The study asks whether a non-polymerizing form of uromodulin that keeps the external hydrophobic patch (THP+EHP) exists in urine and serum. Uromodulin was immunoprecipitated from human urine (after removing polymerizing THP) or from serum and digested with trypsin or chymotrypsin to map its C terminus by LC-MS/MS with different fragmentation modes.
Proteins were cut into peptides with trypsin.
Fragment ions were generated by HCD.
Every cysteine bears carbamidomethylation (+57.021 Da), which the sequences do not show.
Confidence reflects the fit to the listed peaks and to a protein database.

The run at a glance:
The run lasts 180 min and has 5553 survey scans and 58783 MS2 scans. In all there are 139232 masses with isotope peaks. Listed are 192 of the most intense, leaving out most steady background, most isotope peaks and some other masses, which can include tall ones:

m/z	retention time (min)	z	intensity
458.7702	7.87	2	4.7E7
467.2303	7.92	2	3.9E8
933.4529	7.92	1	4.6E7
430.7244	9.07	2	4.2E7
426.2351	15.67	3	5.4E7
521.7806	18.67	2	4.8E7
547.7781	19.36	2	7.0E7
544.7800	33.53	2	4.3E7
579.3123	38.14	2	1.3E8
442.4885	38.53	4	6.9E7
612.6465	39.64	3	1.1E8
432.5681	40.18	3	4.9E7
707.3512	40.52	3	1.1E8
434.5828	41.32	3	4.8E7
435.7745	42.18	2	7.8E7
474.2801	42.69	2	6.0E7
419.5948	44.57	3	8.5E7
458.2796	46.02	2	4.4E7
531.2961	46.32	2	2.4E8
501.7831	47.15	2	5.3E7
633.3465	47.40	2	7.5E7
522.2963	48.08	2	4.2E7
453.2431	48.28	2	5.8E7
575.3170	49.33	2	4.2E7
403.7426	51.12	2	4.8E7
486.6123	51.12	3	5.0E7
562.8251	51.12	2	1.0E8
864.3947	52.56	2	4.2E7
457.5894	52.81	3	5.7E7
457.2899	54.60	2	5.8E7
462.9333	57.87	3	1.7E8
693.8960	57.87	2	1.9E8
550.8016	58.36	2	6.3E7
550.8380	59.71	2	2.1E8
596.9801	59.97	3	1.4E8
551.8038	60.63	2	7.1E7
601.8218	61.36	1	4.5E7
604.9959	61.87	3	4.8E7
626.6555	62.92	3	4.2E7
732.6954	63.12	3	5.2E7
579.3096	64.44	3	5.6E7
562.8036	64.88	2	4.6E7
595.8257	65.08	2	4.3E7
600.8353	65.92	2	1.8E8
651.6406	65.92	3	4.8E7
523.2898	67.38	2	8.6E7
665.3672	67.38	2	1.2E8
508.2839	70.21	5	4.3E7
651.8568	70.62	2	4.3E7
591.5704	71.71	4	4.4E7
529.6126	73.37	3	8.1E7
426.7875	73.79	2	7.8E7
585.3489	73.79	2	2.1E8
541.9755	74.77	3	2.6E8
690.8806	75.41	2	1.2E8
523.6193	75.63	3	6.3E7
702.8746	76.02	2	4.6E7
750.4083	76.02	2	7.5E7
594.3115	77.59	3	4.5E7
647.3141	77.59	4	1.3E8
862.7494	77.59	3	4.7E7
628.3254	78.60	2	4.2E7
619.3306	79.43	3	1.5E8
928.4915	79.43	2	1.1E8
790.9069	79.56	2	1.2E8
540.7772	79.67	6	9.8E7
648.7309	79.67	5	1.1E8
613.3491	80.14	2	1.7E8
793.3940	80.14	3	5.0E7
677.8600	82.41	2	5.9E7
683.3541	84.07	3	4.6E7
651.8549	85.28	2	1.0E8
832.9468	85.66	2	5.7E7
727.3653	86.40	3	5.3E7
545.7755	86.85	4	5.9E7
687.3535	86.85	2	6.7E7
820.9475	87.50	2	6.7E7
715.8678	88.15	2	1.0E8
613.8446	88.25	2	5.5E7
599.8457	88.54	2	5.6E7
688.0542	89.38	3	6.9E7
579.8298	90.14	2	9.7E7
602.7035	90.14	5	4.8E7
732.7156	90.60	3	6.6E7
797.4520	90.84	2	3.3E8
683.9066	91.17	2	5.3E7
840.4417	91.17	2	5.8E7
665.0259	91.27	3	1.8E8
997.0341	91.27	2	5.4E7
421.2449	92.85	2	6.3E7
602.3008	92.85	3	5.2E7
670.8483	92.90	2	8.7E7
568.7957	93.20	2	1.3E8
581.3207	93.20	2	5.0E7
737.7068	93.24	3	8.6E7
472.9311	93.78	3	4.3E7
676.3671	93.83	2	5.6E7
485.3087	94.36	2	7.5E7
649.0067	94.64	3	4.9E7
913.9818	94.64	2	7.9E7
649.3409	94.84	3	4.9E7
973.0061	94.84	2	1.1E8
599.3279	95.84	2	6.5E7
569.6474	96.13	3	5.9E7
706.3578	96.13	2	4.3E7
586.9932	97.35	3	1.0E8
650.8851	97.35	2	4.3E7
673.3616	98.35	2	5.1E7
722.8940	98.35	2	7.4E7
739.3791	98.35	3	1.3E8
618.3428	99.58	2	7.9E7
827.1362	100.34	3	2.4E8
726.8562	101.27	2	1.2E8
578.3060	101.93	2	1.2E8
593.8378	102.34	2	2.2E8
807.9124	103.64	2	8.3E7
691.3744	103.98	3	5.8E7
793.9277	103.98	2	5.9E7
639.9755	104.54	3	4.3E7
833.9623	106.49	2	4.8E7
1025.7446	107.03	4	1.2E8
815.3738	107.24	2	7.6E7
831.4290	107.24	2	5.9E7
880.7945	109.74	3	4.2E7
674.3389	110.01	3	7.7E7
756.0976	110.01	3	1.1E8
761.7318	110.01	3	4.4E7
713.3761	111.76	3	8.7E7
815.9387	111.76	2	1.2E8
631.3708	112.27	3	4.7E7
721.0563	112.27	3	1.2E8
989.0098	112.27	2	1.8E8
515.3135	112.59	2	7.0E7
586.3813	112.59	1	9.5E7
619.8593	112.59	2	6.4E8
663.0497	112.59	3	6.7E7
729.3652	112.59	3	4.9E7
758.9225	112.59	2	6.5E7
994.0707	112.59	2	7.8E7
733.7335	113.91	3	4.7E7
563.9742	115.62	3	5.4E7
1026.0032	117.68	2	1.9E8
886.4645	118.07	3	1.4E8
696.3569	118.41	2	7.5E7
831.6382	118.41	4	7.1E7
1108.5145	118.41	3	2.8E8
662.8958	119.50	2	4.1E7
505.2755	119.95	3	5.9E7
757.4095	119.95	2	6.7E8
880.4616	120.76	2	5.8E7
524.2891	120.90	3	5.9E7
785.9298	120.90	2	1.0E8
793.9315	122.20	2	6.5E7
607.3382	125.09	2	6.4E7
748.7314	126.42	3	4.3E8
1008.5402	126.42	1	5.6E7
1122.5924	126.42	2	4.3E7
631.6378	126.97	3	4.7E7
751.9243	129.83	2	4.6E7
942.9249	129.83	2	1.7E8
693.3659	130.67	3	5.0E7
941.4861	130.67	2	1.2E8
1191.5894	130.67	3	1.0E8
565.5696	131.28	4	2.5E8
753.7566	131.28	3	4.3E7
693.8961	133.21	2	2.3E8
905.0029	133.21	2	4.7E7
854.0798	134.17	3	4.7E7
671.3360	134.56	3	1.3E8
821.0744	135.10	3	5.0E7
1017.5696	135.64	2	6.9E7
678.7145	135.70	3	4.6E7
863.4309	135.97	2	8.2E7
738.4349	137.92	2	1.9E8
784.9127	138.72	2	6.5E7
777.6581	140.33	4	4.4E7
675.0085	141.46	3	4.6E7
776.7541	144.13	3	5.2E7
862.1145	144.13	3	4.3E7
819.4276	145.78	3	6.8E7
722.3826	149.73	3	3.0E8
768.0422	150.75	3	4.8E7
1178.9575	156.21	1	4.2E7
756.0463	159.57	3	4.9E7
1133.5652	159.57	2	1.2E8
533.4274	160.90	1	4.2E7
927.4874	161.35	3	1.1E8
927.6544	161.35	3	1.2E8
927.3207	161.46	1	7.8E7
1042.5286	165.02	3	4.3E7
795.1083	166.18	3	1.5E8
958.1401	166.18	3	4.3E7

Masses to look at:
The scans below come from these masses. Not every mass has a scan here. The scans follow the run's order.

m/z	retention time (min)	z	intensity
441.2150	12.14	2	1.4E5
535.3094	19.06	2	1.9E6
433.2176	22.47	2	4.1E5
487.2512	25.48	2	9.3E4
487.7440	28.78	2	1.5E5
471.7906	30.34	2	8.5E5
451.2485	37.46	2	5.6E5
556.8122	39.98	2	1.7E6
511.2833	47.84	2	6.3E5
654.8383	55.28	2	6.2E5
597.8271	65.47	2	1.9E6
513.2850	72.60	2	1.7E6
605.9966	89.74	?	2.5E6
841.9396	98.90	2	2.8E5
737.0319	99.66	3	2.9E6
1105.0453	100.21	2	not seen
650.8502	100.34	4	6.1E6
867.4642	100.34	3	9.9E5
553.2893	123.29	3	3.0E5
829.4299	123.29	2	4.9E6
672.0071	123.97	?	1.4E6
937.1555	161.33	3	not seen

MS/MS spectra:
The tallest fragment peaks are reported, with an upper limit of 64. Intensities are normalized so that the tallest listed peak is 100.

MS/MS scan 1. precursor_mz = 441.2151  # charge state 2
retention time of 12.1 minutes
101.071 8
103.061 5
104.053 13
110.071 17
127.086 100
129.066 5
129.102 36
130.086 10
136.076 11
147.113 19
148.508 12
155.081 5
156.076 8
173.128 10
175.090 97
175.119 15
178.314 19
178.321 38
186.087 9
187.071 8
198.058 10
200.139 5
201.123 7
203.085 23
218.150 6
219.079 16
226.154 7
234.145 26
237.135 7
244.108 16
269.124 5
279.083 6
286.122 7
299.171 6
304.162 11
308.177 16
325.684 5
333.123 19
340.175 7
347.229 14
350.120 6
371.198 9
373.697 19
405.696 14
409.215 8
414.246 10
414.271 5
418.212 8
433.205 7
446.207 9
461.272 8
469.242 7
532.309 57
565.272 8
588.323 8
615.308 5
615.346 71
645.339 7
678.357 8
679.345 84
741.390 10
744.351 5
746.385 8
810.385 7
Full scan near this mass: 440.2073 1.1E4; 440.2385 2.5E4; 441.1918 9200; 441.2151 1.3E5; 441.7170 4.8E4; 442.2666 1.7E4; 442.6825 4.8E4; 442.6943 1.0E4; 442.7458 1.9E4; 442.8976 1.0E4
Peak assignments:
147.113,y1 +K
234.145,y2 +S
347.229,y3 +L
461.272,y4 +N
532.309,y5 +A
679.345,y6 +M[+15.9949]
340.175,y6^2+
810.385,y7 +M
405.696,y7^2+
203.085,b2 +AM
350.120,b3 +M[+15.9949]
129.102,y1-H2O
130.086,y1-NH3
615.346,y6-CH4SO
308.177,y6-CH4SO^2+
746.385,y7-CH4SO
373.697,y7-CH4SO^2+
286.122,b3-CH4SO
175.090,a2
409.215,precursor-CH4SO^2+
299.171,int. ANL
333.123,int. M[+15.9949]AN
446.207,int. M[+15.9949]ANL
104.053,imm M
Candidate peptides:
#1 AMM[+15.9949]ANLSK - very high, 99%

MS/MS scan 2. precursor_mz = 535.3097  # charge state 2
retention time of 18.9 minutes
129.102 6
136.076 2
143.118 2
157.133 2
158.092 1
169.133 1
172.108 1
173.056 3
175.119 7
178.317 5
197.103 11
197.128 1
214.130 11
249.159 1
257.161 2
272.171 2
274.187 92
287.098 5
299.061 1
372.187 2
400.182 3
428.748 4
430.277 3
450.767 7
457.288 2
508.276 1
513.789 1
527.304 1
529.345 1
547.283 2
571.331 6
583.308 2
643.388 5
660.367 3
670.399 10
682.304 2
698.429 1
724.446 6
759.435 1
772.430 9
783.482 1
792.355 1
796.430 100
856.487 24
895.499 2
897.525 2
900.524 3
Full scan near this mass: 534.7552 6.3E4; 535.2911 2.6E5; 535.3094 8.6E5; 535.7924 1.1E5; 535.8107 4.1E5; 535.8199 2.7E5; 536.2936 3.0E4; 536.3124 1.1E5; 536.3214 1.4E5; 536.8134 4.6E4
Peak assignments:
175.119,y1 +R
274.187,y2 +V
547.283,y5 +SAD
660.367,y6 +L
759.435,y7 +V
856.487,y8 +P
428.748,y8^2+
214.130,b2 +GR
796.430,b8
895.499,b9 +V
158.092,y1-NH3
257.161,y2-NH3
372.187,y3-NH3
197.103,b2-NH3
169.133,int. PV-CO
197.128,int. PV
583.308,int. PVLSAD
Candidate peptides:
#1 GRPVLSADVR - very high, 99%
Likely co-fragmented peptide: GLKENVVVGR/2 at m/z 535.82, with y4 430.277, y5 529.345, y6 643.388, y7 772.430, y8 900.524

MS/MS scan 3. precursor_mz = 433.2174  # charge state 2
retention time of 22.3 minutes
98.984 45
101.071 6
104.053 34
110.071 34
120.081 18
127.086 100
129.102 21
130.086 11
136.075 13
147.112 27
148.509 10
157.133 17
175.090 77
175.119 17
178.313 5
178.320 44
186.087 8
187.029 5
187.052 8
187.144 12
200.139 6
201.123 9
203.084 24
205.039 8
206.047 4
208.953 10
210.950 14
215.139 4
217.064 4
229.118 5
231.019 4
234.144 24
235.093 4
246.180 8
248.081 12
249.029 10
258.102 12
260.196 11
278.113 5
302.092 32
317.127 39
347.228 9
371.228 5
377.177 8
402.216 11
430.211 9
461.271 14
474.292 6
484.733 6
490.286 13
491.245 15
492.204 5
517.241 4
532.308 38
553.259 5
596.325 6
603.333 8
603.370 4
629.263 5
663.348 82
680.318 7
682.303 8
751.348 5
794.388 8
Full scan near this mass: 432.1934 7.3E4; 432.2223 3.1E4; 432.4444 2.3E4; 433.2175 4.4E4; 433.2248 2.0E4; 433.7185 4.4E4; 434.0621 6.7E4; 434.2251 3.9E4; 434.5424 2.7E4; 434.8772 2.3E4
Compared with scan 1, the neutral mass is about 16.00 Da lighter. Shared peaks include scan 1's b2, y1, y2, y3, y4 and y5. Shifted by that mass: scan 1's y6 to 663.348, y7 to 794.388.
Peak assignments:
147.112,y1 +K
234.144,y2 +S
347.228,y3 +L
461.271,y4 +N
532.308,y5 +A
663.348,y6 +M
794.388,y7 +M
203.084,b2 +AM
129.102,y1-H2O
130.086,y1-NH3
175.090,a2
317.127,int. MAN
430.211,int. MANL
104.053,imm M
Candidate peptides:
#1 AMMANLSK - very high, 99%

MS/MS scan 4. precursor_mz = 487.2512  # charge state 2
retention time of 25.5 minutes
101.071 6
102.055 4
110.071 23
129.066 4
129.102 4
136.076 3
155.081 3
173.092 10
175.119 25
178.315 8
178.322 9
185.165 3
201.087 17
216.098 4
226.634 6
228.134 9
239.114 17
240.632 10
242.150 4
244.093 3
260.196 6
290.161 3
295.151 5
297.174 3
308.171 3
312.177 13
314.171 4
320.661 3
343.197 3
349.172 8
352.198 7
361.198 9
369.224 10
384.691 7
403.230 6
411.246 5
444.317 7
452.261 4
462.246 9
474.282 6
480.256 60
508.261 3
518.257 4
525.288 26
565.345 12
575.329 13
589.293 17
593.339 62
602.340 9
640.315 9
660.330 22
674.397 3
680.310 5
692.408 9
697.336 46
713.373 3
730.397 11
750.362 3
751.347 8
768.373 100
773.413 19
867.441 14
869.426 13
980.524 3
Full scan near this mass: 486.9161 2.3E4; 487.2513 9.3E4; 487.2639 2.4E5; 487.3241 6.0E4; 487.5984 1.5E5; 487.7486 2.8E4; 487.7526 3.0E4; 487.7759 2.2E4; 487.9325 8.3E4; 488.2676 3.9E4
Peak assignments:
175.119,y1 +R
403.230,y3 +VE
518.257,y4 +D
589.293,y5 +A
295.151,y5^2+
660.330,y6 +A
773.413,y7 +L
201.087,b2 +AE
314.171,b3 +L
173.092,a2
102.055,imm E
Candidate peptides:
#1 AELAADVER - high, 90%
Likely co-fragmented peptide: HTLQLVAGDNVHR/3 at m/z 487.26, with b2 239.114, y2 312.177, b3 352.198, y3 411.246, b4 480.256, y4 525.288, b5 593.339, y5 640.315, b6 692.408, y6 697.336, y7 768.373, y8 867.441, y9 980.524

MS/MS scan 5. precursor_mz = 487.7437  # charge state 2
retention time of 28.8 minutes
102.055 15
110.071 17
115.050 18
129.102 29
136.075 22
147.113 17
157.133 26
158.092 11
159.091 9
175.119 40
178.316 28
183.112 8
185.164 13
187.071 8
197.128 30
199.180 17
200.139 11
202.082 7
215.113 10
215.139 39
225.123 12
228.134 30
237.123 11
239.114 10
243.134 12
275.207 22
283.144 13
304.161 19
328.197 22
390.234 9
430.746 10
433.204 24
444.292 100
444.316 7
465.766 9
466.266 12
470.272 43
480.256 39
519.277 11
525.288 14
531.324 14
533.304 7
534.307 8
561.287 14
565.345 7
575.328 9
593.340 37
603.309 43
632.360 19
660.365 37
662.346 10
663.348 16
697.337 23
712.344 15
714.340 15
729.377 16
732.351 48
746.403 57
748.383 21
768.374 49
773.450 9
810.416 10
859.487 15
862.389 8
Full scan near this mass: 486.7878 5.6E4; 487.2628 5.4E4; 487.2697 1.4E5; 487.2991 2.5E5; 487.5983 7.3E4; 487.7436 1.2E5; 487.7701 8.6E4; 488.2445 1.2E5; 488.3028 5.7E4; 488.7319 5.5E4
Peak assignments:
175.119,y1 +R
304.161,y2 +E
433.204,y3 +E
603.309,y5 +GL
732.351,y6 +E
243.134,b2 +EI
158.092,y1-NH3
714.340,y6-H2O
225.123,b2-H2O
102.055,a1
215.139,a2
Candidate peptides:
#1 EIEGLEER - moderate, 80%

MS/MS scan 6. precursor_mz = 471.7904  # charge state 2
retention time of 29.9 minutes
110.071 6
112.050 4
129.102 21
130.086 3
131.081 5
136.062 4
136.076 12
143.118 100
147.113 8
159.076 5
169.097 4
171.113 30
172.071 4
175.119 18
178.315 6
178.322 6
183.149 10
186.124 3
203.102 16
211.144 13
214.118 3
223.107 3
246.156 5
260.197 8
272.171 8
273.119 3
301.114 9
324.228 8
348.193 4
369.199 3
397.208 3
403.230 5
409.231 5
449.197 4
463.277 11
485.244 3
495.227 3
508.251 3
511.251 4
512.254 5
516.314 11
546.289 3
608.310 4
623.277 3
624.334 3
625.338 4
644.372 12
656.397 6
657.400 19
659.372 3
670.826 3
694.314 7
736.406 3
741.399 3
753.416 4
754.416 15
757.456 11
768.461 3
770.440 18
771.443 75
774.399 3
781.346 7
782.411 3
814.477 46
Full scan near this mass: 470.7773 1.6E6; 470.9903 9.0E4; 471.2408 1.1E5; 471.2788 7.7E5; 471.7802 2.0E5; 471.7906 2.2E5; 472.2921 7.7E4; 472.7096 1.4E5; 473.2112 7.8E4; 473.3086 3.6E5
Peak assignments:
175.119,y1 +R
403.230,y3 +LD
516.314,y4 +L
644.372,y5 +Q
757.456,y6 +L
814.477,y7 +G
186.124,b2 +KG
768.461,b7
273.119,y2-NH3
169.097,b2-NH3
463.277,precursor-NH3^2+
Candidate peptides:
#1 KGLQLLDR - very high, 99%
Likely co-fragmented peptide: YSADFDAR/2 at m/z 472.71, with y2 246.156, y4 508.251, y5 623.277, y6 694.314, y7 781.346

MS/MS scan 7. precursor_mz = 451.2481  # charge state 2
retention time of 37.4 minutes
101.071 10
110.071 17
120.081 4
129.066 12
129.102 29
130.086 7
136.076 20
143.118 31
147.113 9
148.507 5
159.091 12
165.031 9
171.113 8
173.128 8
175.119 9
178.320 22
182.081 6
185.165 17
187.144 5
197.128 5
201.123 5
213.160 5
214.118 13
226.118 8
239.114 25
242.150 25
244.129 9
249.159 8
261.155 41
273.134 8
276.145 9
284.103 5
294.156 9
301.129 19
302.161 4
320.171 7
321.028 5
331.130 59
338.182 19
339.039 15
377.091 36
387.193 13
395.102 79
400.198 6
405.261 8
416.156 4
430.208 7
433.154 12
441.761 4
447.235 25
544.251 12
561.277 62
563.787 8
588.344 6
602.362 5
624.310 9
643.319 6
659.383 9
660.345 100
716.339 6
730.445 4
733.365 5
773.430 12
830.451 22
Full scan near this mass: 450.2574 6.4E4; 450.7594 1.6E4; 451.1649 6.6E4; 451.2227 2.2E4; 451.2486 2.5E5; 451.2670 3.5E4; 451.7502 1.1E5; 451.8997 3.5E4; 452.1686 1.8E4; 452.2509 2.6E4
Peak assignments:
147.113,y1 +K
261.155,y2 +N
447.235,y3 +W
561.277,y4 +N
660.345,y5 +V
773.430,y6 +I
830.451,y7 +G
129.066,b2 +AG
242.150,b3 +I
129.102,y1-H2O
130.086,y1-NH3
244.129,y2-NH3
430.208,y3-NH3
544.251,y4-NH3
643.319,y5-NH3
624.310,b6-NH3
101.071,a2
400.198,int. VNW
159.091,imm W
Candidate peptides:
#1 AGIVNWNK - very high, 99%

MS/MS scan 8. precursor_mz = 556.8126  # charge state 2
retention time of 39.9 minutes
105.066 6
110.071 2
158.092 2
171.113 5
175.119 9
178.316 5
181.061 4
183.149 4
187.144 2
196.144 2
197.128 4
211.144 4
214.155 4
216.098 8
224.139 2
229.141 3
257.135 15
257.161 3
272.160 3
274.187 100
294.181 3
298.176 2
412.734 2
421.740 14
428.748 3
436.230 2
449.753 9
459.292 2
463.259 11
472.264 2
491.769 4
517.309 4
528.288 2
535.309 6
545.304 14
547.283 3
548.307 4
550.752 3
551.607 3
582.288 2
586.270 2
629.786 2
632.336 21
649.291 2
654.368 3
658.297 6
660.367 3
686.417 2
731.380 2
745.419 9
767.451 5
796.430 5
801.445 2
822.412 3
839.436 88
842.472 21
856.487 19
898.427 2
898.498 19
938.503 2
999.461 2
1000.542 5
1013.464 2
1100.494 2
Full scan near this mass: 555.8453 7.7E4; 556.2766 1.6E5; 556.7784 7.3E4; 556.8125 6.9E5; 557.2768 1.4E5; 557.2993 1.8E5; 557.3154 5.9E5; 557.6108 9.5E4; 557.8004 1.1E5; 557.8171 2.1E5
Compared with scan 2, the neutral mass is about 43.01 Da heavier. Recurring here: scan 2's y1, y2, y5, y6, y8 and y8^2+. Shifted by that mass: scan 2's b2 to 257.135, b8 to 839.436, b9 to 938.503.
Peak assignments:
175.119,y1 +R
274.187,y2 +V
547.283,y5 +SAD
660.367,y6 +L
856.487,y8 +PV
428.748,y8^2+
257.135,b2 +[+43.0058]-GR
839.436,b8
938.503,b9 +V
158.092,y1-NH3
257.161,y2-NH3
436.230,b4-NH3
822.412,b8-NH3
229.141,a2
197.128,int. PV
272.160,int. LSA
Candidate peptides:
#1 [+43.0058]-GRPVLSADVR - high, 85%

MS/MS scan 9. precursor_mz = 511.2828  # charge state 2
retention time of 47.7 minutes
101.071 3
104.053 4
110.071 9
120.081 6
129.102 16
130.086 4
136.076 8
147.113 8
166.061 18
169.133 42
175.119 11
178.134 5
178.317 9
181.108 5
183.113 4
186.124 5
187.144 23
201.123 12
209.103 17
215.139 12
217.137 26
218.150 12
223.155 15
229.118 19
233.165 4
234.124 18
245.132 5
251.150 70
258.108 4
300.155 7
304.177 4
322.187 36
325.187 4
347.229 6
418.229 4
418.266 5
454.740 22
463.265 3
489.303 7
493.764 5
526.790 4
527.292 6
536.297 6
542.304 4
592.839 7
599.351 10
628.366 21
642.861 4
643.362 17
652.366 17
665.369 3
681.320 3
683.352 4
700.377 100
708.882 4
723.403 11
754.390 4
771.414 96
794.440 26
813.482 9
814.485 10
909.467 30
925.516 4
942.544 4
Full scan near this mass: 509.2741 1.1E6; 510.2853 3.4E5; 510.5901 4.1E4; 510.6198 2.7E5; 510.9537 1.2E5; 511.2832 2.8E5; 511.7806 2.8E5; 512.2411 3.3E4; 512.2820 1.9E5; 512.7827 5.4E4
Peak assignments:
175.119,y1 +R
700.377,y5
771.414,y6 +A
454.740,y7^2+ +H
251.150,b2 +LH
322.187,b3 +A
683.352,y5-NH3
754.390,y6-NH3
304.177,b3-H2O
223.155,a2
181.108,int. HA-CO
209.103,int. HA
110.071,imm H
Candidate peptides:
#1 LHAPWIER - very low, 35%
#2 LHAPWLER - very low, 35%
Likely co-fragmented peptide: IDAAYAASLK/2 at m/z 511.78, with y1 147.113, b2 229.118, b3 300.155, y3 347.229, y4 418.266, y5 489.303, y6 652.366, y7 723.403, y8 794.440, y9 909.467

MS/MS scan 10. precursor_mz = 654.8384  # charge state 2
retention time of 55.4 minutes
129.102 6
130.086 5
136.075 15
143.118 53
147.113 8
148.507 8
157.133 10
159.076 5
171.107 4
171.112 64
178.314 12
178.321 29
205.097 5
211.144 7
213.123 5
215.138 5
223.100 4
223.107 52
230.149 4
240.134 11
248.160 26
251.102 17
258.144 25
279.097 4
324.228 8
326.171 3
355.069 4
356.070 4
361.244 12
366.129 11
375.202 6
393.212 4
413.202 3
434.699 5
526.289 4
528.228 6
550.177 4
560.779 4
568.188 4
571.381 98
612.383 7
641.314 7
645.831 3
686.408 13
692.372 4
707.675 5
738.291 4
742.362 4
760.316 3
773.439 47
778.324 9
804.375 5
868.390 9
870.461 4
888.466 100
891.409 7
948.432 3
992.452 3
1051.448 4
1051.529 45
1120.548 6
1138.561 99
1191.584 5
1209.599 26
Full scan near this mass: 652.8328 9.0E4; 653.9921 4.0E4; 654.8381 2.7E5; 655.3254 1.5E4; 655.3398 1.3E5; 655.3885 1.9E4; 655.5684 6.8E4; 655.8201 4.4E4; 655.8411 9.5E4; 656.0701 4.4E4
Peak assignments:
147.113,y1 +K
248.160,y2 +T
361.244,y3 +I
571.381,y5 +PL
686.408,y6 +D
773.439,y7 +S
888.466,y8 +D
1051.529,y9 +Y
1138.561,y10 +S
1209.599,y11 +A
171.112,b2 +VA
258.144,b3 +S
738.291,b7
948.432,b9 +PL
129.102,y1-H2O
130.086,y1-NH3
870.461,y8-H2O
1120.548,y10-H2O
560.779,y10-H2O^2+
1191.584,y11-H2O
240.134,b3-H2O
143.118,a2
230.149,a3
645.831,precursor-H2O^2+
159.076,int. AS
211.144,int. PL
215.138,int. IT
223.107,int. SY-CO
251.102,int. SY
279.097,int. YD
324.228,int. PLI
326.171,int. DPL
366.129,int. SYD
413.202,int. SDPL
136.075,imm Y
Candidate peptides:
#1 VASYDSDPLITK - very high, 99%

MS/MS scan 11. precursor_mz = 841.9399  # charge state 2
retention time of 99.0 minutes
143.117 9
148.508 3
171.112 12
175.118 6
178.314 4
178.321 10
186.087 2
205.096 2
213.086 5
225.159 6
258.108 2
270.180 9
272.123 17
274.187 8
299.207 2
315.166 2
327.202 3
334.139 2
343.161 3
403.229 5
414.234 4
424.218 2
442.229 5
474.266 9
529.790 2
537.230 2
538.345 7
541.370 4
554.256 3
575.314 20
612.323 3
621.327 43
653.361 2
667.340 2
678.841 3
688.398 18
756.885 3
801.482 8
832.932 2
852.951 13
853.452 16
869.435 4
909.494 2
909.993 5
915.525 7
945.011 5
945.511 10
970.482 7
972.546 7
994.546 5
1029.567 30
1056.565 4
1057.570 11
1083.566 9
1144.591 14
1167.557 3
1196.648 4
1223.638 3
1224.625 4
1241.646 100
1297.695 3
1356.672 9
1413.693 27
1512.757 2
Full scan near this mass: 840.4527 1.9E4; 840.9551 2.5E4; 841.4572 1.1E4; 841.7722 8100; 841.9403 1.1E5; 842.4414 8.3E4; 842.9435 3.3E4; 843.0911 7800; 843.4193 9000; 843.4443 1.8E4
Peak assignments:
175.118,y1 +R
274.187,y2 +V
403.229,y3 +E
474.266,y4 +A
575.314,y5 +T
688.398,y6 +L
801.482,y7 +L
915.525,y8 +N
972.546,y9 +G
1029.567,y10 +G
1144.591,y11 +D
1241.646,y12 +P
621.327,y12^2+
1356.672,y13 +D
678.841,y13^2+
1413.693,y14 +G
1512.757,y15 +V
756.885,y15^2+
171.112,b2 +GL
270.180,b3 +V
327.202,b4 +G
442.229,b5 +D
1223.638,y12-H2O
1224.625,y12-NH3
612.323,y12-H2O^2+
424.218,b5-H2O
143.117,a2
299.207,a4
414.234,a5
832.932,precursor-H2O^2+
213.086,int. DP
272.123,int. VGD
554.256,int. PDGGNL
Candidate peptides:
#1 GLVGDPDGGNLLTAEVR - very high, 99%

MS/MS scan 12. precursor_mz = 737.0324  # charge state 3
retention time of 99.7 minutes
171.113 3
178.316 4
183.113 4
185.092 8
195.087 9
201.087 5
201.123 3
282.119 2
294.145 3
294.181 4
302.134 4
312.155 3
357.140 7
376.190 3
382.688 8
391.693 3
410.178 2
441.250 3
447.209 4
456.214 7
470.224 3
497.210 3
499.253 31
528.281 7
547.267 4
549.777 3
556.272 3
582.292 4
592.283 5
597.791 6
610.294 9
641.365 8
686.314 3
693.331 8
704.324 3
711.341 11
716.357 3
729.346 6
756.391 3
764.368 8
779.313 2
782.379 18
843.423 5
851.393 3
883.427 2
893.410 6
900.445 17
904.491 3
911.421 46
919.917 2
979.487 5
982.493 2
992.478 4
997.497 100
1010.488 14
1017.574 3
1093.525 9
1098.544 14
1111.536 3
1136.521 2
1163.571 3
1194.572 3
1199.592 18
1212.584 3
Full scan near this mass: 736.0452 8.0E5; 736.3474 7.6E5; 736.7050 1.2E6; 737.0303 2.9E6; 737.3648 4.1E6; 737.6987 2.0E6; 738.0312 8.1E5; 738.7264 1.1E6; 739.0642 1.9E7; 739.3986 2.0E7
Peak assignments:
294.181,y2 +FK
441.250,y3 +F
528.281,y4 +S
641.365,y5 +L
756.391,y6 +D
843.423,y7 +S
900.445,y8 +G
997.497,y9 +P
499.253,y9^2+
1098.544,y10 +T
549.777,y10^2+
1199.592,y11 +T
195.087,b2 +GH
282.119,b3 +S
410.178,b4 +Q
497.210,b5 +S
610.294,b6 +L
711.341,b7 +T
782.379,b8 +A
391.693,b8^2+
911.421,b9 +E
456.214,b9^2+
1010.488,b10 +V
1111.536,b11 +T
556.272,b11^2+
1212.584,b12 +T
883.427,y8-NH3
979.487,y9-H2O
592.283,b6-H2O
693.331,b7-H2O
764.368,b8-H2O
382.688,b8-H2O^2+
893.410,b9-H2O
447.209,b9-H2O^2+
992.478,b10-H2O
1093.525,b11-H2O
547.267,b11-H2O^2+
1194.572,b12-H2O
597.791,b12-H2O^2+
982.493,a10
183.113,int. SL-H2O
201.087,int. AE
201.123,int. SL
302.134,int. TAE
357.140,int. PGSD
470.224,int. PGSDL
Candidate peptides:
#1 GHSQSLTAEVTTPGSDLSFFK - very high, 99%

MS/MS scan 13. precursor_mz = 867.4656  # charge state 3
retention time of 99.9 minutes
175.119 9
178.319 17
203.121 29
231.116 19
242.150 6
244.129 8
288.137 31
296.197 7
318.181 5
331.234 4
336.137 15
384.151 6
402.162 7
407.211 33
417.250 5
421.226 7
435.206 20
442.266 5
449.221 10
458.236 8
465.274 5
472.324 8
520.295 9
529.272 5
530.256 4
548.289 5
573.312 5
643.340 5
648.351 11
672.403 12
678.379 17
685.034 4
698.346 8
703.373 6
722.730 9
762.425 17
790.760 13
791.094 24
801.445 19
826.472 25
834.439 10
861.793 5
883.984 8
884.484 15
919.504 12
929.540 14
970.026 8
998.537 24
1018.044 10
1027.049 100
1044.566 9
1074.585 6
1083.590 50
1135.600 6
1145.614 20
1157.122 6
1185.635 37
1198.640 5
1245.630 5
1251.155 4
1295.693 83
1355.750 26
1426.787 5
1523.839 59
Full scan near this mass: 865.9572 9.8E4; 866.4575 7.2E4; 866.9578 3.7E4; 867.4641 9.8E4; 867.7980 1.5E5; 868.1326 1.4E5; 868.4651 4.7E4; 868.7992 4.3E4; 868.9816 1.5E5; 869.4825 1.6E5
Peak assignments:
175.119,y1 +R
472.324,y4 +AIL
672.403,y6 +AE
801.445,y7 +E
929.540,y8 +K
465.274,y8^2+
1044.566,y9 +D
1145.614,y10 +T
573.312,y10^2+
1355.750,y12 +PI
678.379,y12^2+
1426.787,y13 +A
1523.839,y14 +P
762.425,y14^2+
826.472,y15^2+ +K
883.984,y16^2+ +D
919.504,y17^2+ +A
970.026,y18^2+ +T
998.537,y19^2+ +G
1027.049,y20^2+ +G
1083.590,y21^2+ +I
1157.122,y22^2+ +F
1185.635,y23^2+ +G
790.760,y23^3+
1251.155,y24^2+ +M
834.439,y24^3+
231.116,b2 +VM
288.137,b3 +G
435.206,b4 +F
548.289,b5 +I
1245.630,b13
1018.044,y20-H2O^2+
1074.585,y21-H2O^2+
203.121,a2
407.211,a4
520.295,a5
861.793,precursor-NH3^3+
244.129,int. DK
318.181,int. GFI
336.137,int. MGF
449.221,int. MGFI
791.094,y23^3+ M+1
884.484,y16^2+ M+1
Candidate peptides:
#1 VMGFIGGTADKPAPITDKEAEAILR - very high, 99%

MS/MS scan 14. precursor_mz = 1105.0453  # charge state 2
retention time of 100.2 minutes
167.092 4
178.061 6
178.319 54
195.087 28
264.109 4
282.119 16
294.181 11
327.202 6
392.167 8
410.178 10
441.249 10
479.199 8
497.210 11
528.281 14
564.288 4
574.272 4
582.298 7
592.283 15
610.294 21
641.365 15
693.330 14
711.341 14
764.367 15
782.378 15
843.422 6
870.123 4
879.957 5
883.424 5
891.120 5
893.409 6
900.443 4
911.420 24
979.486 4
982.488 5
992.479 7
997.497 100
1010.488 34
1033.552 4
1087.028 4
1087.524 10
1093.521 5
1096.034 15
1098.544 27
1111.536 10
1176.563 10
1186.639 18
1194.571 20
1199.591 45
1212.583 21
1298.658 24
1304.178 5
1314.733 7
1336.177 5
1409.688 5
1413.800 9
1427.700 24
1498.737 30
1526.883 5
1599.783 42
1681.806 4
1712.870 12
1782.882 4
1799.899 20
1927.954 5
Same neutral mass as scan 12, at another charge. The peaks in common include scan 12's y3, y4, y5, y7, y8, y9, y10 and y11.
Peak assignments:
294.181,y2 +FK
441.249,y3 +F
528.281,y4 +S
641.365,y5 +L
843.422,y7 +SD
900.443,y8 +G
997.497,y9 +P
1098.544,y10 +T
1199.591,y11 +T
1298.658,y12 +V
1427.700,y13 +E
1498.737,y14 +A
1599.783,y15 +T
1712.870,y16 +L
1799.899,y17 +S
1927.954,y18 +Q
195.087,b2 +GH
282.119,b3 +S
410.178,b4 +Q
497.210,b5 +S
610.294,b6 +L
711.341,b7 +T
782.378,b8 +A
911.420,b9 +E
1010.488,b10 +V
1111.536,b11 +T
1212.583,b12 +T
1681.806,b17
883.424,y8-NH3
979.486,y9-H2O
1409.688,y13-H2O
1782.882,y17-NH3
264.109,b3-H2O
392.167,b4-H2O
479.199,b5-H2O
592.283,b6-H2O
693.330,b7-H2O
764.367,b8-H2O
893.409,b9-H2O
992.479,b10-H2O
1093.521,b11-H2O
1194.571,b12-H2O
167.092,a2
582.298,a6
982.488,a10
1096.034,precursor-H2O^2+
Candidate peptides:
#1 GHSQSLTAEVTTPGSDLSFFK - very high, 99%

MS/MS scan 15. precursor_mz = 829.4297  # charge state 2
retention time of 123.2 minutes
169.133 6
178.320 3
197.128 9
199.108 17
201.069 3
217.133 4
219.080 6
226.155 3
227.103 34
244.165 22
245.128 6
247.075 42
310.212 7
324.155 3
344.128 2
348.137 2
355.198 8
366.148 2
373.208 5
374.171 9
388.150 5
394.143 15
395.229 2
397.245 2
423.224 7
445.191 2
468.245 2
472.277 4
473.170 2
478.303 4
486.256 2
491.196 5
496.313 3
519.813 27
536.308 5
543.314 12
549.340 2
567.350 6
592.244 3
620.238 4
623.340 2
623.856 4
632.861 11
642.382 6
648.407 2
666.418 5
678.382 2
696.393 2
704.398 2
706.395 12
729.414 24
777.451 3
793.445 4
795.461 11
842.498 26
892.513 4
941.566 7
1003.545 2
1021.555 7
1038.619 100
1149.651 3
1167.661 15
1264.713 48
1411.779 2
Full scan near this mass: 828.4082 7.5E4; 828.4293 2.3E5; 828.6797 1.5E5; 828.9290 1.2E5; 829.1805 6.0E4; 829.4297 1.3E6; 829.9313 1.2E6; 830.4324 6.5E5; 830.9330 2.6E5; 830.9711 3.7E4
Peak assignments:
244.165,y2 +PK
373.208,y3 +E
472.277,y4 +V
543.314,y5 +A
642.382,y6 +V
729.414,y7 +S
842.498,y8 +I
941.566,y9 +V
1038.619,y10 +P
519.813,y10^2+
1167.661,y11 +E
1264.713,y12 +P
632.861,y12^2+
1411.779,y13 +F
706.395,y13^2+
247.075,b2 +MD
394.143,b3 +F
491.196,b4 +P
620.238,b5 +E
226.155,y2-H2O
355.198,y3-H2O
1149.651,y11-H2O
623.856,y12-H2O^2+
219.080,a2
366.148,a3
592.244,a5
169.133,int. PV-CO
197.128,int. PV
199.108,int. PE-CO
217.133,int. FP-CO
227.103,int. PE
245.128,int. FP
310.212,int. PVI
324.155,int. PEP
374.171,int. FPE
397.245,int. PVIS
423.224,int. PEPV
496.313,int. PVISV
536.308,int. PEPVI
567.350,int. PVISVA
623.340,int. PEPVIS
Candidate peptides:
#1 MDFPEPVISVAVEPK - very high, 99%

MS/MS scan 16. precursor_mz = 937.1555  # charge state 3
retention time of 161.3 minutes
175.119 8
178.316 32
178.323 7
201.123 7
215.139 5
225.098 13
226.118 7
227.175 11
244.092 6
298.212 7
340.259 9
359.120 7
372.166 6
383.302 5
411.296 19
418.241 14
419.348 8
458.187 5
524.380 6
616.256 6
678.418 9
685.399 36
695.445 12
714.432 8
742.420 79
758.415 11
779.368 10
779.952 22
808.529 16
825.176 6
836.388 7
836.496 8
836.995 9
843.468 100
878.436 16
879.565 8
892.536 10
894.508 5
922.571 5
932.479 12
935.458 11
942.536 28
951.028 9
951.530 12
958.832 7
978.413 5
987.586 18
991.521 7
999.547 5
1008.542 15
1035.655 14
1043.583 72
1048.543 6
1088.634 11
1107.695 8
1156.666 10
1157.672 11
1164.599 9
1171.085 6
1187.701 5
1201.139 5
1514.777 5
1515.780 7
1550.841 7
Peak assignments: none made
Candidate peptides: no peptide assigned
Some peaks fit a peptide that may have been co-isolated: SHFQSLQQHWDANEMDKISEFVTPQLLEFLK/4 at m/z 937.22, with b2 225.098, b3 372.166, y8 987.586, y9 1088.634, y10 1187.701, y13 1550.841

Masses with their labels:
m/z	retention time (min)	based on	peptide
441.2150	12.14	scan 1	AMM[+15.9949]ANLSK
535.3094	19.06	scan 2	GRPVLSADVR
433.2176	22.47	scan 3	AMMANLSK
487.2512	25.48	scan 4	AELAADVER
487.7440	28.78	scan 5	EIEGLEER (uncertain)
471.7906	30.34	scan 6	KGLQLLDR
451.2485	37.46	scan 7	AGIVNWNK
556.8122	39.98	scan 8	[+43.0058]-GRPVLSADVR
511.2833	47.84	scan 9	LHAPWIER (only a guess)
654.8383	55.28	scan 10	VASYDSDPLITK
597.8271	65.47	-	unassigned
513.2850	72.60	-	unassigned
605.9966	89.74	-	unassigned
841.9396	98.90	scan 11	GLVGDPDGGNLLTAEVR
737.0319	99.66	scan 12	GHSQSLTAEVTTPGSDLSFFK
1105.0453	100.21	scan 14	GHSQSLTAEVTTPGSDLSFFK
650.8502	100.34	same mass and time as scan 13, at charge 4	VMGFIGGTADKPAPITDKEAEAILR
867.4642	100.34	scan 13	VMGFIGGTADKPAPITDKEAEAILR
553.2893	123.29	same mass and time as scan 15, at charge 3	MDFPEPVISVAVEPK
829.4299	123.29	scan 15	MDFPEPVISVAVEPK
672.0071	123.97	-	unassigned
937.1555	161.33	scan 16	unassigned